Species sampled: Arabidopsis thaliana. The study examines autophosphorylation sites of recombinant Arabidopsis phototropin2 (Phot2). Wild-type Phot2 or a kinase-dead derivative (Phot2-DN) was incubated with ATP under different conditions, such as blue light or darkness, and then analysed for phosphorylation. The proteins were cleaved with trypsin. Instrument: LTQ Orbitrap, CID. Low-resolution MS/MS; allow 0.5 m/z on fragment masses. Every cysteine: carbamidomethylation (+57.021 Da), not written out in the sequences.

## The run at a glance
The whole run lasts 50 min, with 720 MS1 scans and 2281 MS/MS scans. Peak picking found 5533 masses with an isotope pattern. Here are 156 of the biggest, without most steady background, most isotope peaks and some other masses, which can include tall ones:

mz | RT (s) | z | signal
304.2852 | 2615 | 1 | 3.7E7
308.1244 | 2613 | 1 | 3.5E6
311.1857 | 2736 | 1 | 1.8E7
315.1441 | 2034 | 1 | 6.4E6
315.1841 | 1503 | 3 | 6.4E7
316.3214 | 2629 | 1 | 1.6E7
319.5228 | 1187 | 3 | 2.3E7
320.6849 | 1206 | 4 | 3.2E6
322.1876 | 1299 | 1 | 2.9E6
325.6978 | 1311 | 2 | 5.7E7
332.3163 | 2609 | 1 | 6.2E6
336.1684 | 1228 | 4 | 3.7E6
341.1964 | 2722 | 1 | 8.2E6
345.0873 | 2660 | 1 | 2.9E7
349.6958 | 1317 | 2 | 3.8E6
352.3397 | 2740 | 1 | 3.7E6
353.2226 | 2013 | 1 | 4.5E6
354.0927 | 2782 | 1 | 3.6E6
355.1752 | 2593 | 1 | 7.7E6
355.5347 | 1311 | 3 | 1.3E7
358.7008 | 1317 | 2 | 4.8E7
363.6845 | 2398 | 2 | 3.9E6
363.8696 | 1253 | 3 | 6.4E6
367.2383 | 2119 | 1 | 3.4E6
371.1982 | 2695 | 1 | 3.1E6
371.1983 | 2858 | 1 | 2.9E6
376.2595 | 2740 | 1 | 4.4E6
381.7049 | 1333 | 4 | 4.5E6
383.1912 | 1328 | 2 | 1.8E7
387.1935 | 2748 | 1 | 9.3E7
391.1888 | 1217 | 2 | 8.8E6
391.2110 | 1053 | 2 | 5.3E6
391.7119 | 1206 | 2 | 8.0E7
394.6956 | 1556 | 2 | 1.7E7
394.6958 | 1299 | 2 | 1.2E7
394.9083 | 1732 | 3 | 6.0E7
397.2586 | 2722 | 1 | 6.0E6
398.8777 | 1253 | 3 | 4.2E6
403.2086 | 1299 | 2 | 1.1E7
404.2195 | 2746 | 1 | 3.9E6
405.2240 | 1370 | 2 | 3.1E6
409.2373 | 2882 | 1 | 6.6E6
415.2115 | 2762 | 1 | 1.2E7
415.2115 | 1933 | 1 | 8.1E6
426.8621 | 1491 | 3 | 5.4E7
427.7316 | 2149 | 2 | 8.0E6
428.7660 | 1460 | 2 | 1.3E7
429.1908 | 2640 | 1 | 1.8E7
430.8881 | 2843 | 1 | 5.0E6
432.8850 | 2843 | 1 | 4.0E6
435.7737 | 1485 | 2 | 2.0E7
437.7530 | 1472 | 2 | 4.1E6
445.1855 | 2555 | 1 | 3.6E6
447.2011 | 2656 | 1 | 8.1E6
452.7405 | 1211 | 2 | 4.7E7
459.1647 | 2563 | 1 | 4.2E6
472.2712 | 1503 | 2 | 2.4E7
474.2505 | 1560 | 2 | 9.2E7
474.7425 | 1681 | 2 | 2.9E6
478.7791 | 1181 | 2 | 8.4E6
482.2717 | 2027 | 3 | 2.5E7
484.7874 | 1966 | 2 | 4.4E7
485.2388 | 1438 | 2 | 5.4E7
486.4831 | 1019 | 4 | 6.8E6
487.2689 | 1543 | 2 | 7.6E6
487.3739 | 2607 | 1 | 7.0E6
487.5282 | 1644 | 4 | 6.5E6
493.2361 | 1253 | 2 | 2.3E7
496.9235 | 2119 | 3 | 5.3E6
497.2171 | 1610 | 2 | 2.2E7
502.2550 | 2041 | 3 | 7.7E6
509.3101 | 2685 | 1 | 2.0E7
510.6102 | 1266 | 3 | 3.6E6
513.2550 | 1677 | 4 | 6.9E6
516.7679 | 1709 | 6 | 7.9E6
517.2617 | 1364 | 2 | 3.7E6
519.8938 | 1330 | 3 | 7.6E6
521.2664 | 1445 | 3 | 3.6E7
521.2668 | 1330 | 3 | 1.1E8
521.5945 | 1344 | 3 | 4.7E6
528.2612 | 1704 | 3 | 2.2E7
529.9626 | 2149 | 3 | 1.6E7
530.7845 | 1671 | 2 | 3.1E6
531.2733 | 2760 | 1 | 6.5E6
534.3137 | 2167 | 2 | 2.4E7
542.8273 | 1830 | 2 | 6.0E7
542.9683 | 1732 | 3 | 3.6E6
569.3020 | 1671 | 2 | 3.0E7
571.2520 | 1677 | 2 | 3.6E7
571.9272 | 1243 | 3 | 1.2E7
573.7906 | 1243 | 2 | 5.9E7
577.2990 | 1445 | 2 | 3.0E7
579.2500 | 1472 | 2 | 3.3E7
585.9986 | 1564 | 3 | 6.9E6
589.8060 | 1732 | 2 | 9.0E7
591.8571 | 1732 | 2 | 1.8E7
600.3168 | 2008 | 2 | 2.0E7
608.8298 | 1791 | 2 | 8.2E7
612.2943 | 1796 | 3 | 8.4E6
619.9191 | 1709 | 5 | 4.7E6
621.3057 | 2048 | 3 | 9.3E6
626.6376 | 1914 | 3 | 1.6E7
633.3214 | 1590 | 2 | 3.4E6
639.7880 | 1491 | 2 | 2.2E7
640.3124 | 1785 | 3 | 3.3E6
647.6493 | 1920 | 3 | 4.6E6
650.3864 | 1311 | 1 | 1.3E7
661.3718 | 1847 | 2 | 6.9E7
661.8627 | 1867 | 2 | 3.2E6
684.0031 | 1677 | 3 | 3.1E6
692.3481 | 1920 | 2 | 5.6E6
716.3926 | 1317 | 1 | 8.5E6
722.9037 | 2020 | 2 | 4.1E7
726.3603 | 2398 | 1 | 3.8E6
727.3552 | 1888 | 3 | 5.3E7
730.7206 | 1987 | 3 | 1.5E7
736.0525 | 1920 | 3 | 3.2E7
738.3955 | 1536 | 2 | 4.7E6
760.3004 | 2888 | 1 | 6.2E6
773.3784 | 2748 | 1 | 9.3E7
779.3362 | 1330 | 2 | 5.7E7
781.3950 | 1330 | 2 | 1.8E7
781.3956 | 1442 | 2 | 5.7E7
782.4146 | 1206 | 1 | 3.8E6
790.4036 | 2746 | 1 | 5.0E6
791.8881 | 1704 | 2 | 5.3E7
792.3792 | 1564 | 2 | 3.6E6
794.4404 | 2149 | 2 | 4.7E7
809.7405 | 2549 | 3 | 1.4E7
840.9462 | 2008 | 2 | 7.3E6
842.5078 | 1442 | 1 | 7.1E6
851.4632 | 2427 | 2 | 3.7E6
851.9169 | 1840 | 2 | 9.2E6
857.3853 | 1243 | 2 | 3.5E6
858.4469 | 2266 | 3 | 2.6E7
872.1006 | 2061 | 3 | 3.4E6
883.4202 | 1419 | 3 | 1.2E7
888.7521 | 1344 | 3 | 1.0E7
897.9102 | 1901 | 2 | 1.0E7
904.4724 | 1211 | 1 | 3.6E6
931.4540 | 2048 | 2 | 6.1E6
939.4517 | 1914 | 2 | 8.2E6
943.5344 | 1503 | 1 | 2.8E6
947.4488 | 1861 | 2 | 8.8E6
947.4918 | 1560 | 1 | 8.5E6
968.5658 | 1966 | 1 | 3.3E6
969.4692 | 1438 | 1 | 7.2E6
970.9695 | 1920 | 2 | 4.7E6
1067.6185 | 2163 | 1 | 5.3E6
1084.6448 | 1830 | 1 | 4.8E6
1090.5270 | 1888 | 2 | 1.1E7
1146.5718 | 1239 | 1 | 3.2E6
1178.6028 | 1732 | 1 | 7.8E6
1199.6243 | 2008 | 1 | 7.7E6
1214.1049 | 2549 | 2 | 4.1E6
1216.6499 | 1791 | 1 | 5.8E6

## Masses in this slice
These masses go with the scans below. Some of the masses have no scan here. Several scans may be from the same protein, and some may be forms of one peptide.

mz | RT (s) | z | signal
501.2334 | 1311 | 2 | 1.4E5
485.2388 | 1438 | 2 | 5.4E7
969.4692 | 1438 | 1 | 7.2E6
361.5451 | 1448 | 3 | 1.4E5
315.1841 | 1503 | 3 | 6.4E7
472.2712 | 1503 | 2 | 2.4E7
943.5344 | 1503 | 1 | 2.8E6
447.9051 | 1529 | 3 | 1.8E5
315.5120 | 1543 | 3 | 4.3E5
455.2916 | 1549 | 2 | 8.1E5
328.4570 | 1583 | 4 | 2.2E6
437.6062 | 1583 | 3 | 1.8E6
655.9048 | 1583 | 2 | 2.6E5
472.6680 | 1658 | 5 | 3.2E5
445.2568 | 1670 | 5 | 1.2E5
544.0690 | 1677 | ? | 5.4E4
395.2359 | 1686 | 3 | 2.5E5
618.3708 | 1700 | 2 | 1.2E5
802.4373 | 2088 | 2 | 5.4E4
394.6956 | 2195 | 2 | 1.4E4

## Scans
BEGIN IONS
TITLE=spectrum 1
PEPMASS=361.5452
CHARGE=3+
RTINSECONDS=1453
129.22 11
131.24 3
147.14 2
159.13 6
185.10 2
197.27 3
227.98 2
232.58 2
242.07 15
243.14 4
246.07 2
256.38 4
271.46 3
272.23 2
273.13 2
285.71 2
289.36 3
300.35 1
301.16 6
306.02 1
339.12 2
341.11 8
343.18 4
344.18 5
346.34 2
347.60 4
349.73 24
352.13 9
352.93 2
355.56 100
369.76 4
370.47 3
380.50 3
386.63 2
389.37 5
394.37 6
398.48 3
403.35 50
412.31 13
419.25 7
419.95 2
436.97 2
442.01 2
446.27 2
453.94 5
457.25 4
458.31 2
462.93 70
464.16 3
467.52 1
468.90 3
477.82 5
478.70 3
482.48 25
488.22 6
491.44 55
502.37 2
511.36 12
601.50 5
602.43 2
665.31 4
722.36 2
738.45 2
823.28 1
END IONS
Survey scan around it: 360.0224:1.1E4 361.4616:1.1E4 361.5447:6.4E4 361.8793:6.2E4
Best hit: TGSVHLVELK
Match confidence: almost certain, 99%
Fragment ions: 147.14 -> y1; 389.37 -> y3; 601.50 -> y5; 369.76 -> y6^2; 462.93 -> y8^2; 491.44 -> y9^2; 159.13 -> b2; 242.07 -> b5^2; 412.31 -> b8^2; 468.90 -> b9^2; 129.22 -> y1-H2O; 403.35 -> b8-H2O^2; 482.48 -> y9-H2O^2 or b5; 355.56 -> precursor-H2O^3

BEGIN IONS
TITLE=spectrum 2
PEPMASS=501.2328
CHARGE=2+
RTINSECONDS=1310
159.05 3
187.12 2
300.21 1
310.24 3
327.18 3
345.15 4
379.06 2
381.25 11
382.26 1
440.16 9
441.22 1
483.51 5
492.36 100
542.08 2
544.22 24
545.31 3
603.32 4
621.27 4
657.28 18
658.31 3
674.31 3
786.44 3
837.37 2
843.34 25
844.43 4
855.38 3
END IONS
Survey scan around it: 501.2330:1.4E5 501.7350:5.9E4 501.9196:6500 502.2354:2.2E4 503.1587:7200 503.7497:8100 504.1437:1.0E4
Best hit: GTGELYAM[+31.9898]K
Match confidence: highly likely, 90%
Fragment ions: 310.24 -> y2; 381.25 -> y3; 544.22 -> y4; 657.28 -> y5; 786.44 -> y6; 843.34 -> y7; 159.05 -> b2; 345.15 -> b4; 621.27 -> b6; 855.38 -> b8; 327.18 -> b4-H2O; 440.16 -> b5-H2O; 603.32 -> b6-H2O; 674.31 -> b7-H2O; 837.37 -> b8-H2O; 492.36 -> precursor-H2O^2; 382.26 -> y3 isotope; 545.31 -> y4 isotope; 658.31 -> y5 isotope; 844.43 -> y7 isotope

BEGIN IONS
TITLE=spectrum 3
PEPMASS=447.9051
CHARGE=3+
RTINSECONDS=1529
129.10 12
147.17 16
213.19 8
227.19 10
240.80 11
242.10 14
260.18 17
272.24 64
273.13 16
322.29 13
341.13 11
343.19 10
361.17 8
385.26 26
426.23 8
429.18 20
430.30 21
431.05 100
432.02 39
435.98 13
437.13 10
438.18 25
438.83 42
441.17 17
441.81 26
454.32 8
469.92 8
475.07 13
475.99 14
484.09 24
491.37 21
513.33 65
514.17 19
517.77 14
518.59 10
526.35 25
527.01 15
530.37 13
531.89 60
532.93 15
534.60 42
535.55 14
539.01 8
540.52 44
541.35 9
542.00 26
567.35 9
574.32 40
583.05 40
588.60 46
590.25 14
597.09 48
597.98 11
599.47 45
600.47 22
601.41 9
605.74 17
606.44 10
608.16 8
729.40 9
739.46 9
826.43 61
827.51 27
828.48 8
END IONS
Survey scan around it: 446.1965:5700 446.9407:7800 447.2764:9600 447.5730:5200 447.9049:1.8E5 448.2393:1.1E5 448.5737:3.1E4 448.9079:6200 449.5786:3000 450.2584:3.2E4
Best hit: SGDTGSVHLVELK
Match confidence: more likely than not, 65%
Fragment ions: 147.17 -> y1; 491.37 -> y9^2; 599.47 -> y11^2; 361.17 -> b4; 129.10 -> y1-H2O; 343.19 -> b4-H2O; 242.10 -> b3-H2O or y2-H2O; 260.18 -> y2 or b3; 542.00 -> y10^2 or b11^2

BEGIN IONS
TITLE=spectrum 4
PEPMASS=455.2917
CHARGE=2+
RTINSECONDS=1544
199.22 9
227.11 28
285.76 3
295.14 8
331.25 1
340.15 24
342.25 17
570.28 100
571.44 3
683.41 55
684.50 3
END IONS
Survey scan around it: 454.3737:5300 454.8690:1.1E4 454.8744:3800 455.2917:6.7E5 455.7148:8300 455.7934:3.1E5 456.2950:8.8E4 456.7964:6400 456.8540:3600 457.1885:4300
Best hit: LIIPAAPSK
Match confidence: highly likely, 85%
Fragment ions: 331.25 -> y3; 570.28 -> y6; 285.76 -> y6^2; 683.41 -> y7; 342.25 -> y7^2; 227.11 -> b2; 340.15 -> b3; 199.22 -> a2; 571.44 -> y6 isotope; 684.50 -> y7 isotope

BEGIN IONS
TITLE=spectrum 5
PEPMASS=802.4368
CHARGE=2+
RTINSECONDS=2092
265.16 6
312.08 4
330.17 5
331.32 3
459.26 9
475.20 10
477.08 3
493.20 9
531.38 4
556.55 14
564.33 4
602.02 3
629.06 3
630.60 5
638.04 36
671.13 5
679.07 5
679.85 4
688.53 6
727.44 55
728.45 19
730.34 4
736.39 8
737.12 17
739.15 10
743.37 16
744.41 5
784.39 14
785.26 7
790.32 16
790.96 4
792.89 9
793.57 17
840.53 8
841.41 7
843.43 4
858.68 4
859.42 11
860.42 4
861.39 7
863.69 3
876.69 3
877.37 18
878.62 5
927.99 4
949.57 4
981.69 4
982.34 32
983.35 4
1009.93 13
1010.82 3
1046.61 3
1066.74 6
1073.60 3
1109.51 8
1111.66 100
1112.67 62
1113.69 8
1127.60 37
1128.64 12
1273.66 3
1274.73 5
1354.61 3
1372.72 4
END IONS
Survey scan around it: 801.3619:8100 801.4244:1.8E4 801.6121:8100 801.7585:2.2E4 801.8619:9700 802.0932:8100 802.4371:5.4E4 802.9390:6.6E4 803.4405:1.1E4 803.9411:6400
Best hit: DLTFP[+15.9949]SSIPVSLVGR
Match confidence: more likely than not, 70%
Fragment ions: 531.38 -> y5; 727.44 -> y7; 840.53 -> y8; 1127.60 -> y11; 564.33 -> y11^2; 1274.73 -> y12; 638.04 -> y12^2; 688.53 -> y13^2; 330.17 -> b3; 477.08 -> b4; 877.37 -> b8; 1073.60 -> b10; 1273.66 -> b12; 1372.72 -> b13; 1109.51 -> y11-H2O; 312.08 -> b3-H2O; 459.26 -> b4-H2O; 859.42 -> b8-H2O; 1354.61 -> b13-H2O; 793.57 -> precursor-H2O^2; 728.45 -> y7 isotope; 860.42 -> b8-H2O isotope; 1128.64 -> y11 isotope

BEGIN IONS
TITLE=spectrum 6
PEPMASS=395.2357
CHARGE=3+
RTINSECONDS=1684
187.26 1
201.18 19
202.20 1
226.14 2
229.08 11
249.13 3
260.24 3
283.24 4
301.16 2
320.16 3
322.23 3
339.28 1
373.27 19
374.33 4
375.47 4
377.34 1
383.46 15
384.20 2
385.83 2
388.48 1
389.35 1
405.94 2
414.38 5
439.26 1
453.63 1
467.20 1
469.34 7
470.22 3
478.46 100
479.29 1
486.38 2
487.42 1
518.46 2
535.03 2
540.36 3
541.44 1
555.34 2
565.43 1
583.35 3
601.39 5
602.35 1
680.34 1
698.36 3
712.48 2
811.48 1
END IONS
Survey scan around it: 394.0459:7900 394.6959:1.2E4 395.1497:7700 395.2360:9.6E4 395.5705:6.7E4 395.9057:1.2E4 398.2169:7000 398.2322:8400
Best hit: DLKPEN[+0.9840]ILLK
Match confidence: almost certain, 98%
Fragment ions: 260.24 -> y2; 373.27 -> y3; 486.38 -> y4; 601.39 -> y5; 301.16 -> y5^2; 414.38 -> y7^2; 478.46 -> y8^2; 229.08 -> b2; 583.35 -> b5; 698.36 -> b6; 811.48 -> b7; 283.24 -> b5-H2O^2; 201.18 -> a2; 374.33 -> y3 isotope; 602.35 -> y5 isotope

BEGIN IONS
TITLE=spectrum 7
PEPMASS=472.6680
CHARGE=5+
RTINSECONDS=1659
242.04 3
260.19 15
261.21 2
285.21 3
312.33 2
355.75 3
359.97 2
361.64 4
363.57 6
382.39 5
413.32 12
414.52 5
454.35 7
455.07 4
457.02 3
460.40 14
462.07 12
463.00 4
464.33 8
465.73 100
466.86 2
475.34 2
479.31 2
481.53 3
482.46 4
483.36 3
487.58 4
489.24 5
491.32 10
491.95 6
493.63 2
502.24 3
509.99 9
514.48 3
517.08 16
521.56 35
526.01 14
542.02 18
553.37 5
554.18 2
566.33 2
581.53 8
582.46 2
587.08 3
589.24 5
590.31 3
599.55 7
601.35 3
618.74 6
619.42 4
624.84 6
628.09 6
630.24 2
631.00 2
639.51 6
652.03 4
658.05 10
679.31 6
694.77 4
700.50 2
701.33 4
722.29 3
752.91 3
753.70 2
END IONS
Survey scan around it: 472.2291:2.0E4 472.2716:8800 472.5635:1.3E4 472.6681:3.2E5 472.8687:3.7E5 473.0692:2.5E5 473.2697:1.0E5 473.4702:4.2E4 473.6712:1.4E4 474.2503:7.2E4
Best hit: HFKPIKPLGSGDTGSVHLVELK
Match confidence: almost certain, 99%
Fragment ions: 260.19 -> y2; 601.35 -> y5; 491.32 -> y9^2; 542.02 -> y10^2; 285.21 -> b2; 413.32 -> b3; 509.99 -> b9^2; 460.40 -> b13^3; 658.05 -> b19^3

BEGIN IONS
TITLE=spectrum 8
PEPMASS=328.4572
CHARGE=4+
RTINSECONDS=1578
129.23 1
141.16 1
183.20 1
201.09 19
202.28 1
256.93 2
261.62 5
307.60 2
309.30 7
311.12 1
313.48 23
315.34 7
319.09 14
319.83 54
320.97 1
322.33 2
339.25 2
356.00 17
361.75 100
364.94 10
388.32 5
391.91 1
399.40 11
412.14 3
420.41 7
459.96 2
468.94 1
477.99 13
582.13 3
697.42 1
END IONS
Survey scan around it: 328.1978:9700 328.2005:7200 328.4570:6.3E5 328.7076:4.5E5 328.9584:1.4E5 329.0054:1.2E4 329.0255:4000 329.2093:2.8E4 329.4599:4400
Best hit: DLKPENILLKK
Match confidence: almost certain, 98%
Fragment ions: 388.32 -> y3; 307.60 -> y5^2; 364.94 -> y6^2; 477.99 -> y8^2; 319.09 -> y8^3; 361.75 -> y9^3; 399.40 -> y10^3; 697.42 -> b6; 420.41 -> y7-H2O^2; 339.25 -> b3-H2O; 201.09 -> a2

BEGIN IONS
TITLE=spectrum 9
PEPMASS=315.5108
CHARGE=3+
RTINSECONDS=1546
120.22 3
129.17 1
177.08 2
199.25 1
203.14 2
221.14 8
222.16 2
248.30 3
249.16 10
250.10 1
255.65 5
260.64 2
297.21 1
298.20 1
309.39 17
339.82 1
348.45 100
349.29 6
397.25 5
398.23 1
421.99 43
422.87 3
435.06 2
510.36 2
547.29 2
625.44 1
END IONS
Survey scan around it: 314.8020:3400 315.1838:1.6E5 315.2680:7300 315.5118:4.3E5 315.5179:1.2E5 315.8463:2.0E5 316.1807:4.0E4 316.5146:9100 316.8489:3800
Best hit: TFAN[+0.9840]ILHK
Match confidence: almost certain, 98%
Fragment ions: 397.25 -> y3; 510.36 -> y4; 255.65 -> y4^2; 625.44 -> y5; 348.45 -> y6^2; 421.99 -> y7^2; 249.16 -> b2; 221.14 -> a2; 309.39 -> precursor-H2O^3; 120.22 -> imm F; 398.23 -> y3 isotope

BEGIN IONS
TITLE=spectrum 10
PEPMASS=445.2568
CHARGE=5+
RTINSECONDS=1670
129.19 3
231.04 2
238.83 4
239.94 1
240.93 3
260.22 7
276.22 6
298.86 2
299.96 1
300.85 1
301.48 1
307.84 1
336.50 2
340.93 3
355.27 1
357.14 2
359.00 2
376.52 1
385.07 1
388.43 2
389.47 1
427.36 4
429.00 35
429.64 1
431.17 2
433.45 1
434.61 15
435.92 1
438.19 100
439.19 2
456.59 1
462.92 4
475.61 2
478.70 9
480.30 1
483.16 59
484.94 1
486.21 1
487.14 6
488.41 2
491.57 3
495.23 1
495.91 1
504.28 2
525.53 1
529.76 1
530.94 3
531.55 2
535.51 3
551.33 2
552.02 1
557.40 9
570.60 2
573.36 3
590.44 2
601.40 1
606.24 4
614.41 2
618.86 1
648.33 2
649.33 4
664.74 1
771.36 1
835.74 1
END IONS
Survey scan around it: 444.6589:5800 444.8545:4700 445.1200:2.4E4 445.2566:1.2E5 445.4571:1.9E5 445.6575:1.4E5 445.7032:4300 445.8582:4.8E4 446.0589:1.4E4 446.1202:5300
Against scan 7, the neutral mass is about 137.06 Da lighter. The peaks in common include that scan's y2 and y9^2. Shifted by that mass: scan 7's b3 to 276.22 (b2 here).
Best hit: FKPIKPLGSGDTGSVHLVELK
Match confidence: almost certain, 99%
Fragment ions: 260.22 -> y2; 488.41 -> y4; 491.57 -> y9^2; 276.22 -> b2; 129.19 -> y1-H2O; 590.44 -> y11-H2O^2

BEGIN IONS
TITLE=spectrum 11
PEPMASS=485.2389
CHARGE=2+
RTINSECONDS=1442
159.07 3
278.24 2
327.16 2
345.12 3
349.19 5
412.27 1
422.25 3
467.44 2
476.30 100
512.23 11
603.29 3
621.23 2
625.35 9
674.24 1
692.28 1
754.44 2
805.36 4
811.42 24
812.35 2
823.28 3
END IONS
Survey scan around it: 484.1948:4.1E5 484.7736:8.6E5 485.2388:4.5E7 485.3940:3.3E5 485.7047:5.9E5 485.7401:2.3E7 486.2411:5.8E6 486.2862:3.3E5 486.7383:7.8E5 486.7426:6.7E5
Compared with scan 2, the neutral mass is about 31.99 Da lighter. Recurring here: that scan's b2, b4 and b6. Moved by the same mass: scan 2's b8 to 823.28, y2 to 278.24, y3 to 349.19, y4 to 512.23, y5 to 625.35.
Best hit: GTGELYAMK
Match confidence: almost certain, 99%
Fragment ions: 278.24 -> y2; 349.19 -> y3; 512.23 -> y4; 625.35 -> y5; 754.44 -> y6; 811.42 -> y7; 159.07 -> b2; 345.12 -> b4; 621.23 -> b6; 692.28 -> b7; 823.28 -> b8; 327.16 -> b4-H2O; 603.29 -> b6-H2O; 674.24 -> b7-H2O; 805.36 -> b8-H2O; 476.30 -> precursor-H2O^2; 812.35 -> y7 isotope

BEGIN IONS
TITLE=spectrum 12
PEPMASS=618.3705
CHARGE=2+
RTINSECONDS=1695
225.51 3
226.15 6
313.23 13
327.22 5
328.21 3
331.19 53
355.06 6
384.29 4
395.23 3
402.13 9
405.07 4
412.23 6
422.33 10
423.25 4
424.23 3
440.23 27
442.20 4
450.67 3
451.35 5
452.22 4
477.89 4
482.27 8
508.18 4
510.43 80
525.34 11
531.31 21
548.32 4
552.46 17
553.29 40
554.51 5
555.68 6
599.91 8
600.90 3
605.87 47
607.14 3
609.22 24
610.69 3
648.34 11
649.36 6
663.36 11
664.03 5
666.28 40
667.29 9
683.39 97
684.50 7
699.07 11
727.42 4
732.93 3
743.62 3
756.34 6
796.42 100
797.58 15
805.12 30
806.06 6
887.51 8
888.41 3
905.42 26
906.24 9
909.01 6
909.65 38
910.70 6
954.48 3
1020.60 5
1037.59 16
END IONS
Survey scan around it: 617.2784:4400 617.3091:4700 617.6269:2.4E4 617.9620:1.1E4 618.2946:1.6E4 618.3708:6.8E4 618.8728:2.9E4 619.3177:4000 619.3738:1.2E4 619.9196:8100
Against scan 4, the neutral mass is about 326.16 Da heavier. The peaks in common include that scan's y3 and y7. Shifted by that mass: that scan's b2 to 553.29 (b5 here), b3 to 666.28 (b6 here).
Best hit: TPQLIIPAAPSK
Match confidence: almost certain, 99%
Fragment ions: 331.19 -> y3; 402.13 -> y4; 683.39 -> y7; 796.42 -> y8; 909.65 -> y9; 1037.59 -> y10; 327.22 -> b3; 440.23 -> b4; 553.29 -> b5; 666.28 -> b6; 905.42 -> b9; 313.23 -> y3-H2O; 1020.60 -> y10-NH3; 510.43 -> y10-H2O^2; 422.33 -> b4-H2O; 648.34 -> b6-H2O; 887.51 -> b9-H2O; 412.23 -> a4; 525.34 -> a5; 609.22 -> precursor-H2O^2; 667.29 -> b6 isotope; 684.50 -> y7 isotope; 797.58 -> y8 isotope; 906.24 -> b9 isotope; 910.70 -> y9 isotope

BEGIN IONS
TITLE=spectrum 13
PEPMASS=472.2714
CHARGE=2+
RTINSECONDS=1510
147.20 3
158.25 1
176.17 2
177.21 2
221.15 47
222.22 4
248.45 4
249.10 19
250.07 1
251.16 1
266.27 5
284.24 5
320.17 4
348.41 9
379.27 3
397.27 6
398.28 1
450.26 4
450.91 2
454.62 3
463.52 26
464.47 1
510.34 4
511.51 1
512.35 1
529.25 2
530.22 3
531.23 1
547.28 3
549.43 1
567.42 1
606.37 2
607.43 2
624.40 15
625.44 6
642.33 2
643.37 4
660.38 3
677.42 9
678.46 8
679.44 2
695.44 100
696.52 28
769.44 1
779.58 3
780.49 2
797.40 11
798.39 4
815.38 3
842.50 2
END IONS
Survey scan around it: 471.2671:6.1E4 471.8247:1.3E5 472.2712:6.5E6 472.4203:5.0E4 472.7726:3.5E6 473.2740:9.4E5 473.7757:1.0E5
Against scan 9, the neutral mass is about 0.98 Da lighter. The peaks in common include that scan's b2, y3, y4 and y6^2.
Best hit: TFANILHK
Match confidence: almost certain, 99%
Fragment ions: 147.20 -> y1; 284.24 -> y2; 397.27 -> y3; 510.34 -> y4; 624.40 -> y5; 695.44 -> y6; 348.41 -> y6^2; 249.10 -> b2; 320.17 -> b3; 547.28 -> b5; 660.38 -> b6; 797.40 -> b7; 266.27 -> y2-H2O; 379.27 -> y3-H2O; 607.43 -> y5-NH3; 677.42 -> y6-H2O; 530.22 -> b5-NH3; 642.33 -> b6-H2O; 643.37 -> b6-NH3; 779.58 -> b7-H2O; 221.15 -> a2; 463.52 -> precursor-H2O^2; 398.28 -> y3 isotope; 511.51 -> y4 isotope; 531.23 -> b5-NH3 isotope; 625.44 -> y5 isotope; 696.52 -> y6 isotope; 798.39 -> b7 isotope

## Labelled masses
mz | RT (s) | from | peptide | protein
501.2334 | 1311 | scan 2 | GTGELYAM[+31.9898]K | PHOT2
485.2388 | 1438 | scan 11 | GTGELYAMK | PHOT2
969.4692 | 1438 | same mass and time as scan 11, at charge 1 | GTGELYAMK | PHOT2
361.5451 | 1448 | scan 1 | TGSVHLVELK | PHOT2
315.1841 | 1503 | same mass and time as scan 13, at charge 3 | TFANILHK | PHOT2
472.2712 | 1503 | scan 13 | TFANILHK | PHOT2
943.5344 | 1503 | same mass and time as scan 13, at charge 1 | TFANILHK | PHOT2
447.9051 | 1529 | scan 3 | SGDTGSVHLVELK (uncertain) | PHOT2, if the peptide is right
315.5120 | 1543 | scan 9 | TFAN[+0.9840]ILHK | PHOT2
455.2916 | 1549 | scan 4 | LIIPAAPSK | PHOT2
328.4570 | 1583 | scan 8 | DLKPENILLKK | PHOT2
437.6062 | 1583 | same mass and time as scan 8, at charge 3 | DLKPENILLKK | PHOT2
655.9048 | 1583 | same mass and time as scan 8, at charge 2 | DLKPENILLKK | PHOT2
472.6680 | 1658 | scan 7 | HFKPIKPLGSGDTGSVHLVELK | PHOT2
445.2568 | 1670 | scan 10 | FKPIKPLGSGDTGSVHLVELK | PHOT2
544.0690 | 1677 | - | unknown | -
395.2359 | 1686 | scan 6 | DLKPEN[+0.9840]ILLK | PHOT2
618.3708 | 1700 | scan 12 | TPQLIIPAAPSK | PHOT2
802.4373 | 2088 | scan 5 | DLTFP[+15.9949]SSIPVSLVGR (uncertain) | PHOT2, if the peptide is right
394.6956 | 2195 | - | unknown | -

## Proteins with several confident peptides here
- Scans 1, 2, 4, 6, 7, 8, 9, 10, 11, 12 and 13: 9 peptides of Phototropin-2 (PHOT2, P93025). These scans cover residues 576-606, 702-712, 730-741 and 812-819 of its 915 residues. Scans 3 and 5 may belong here too.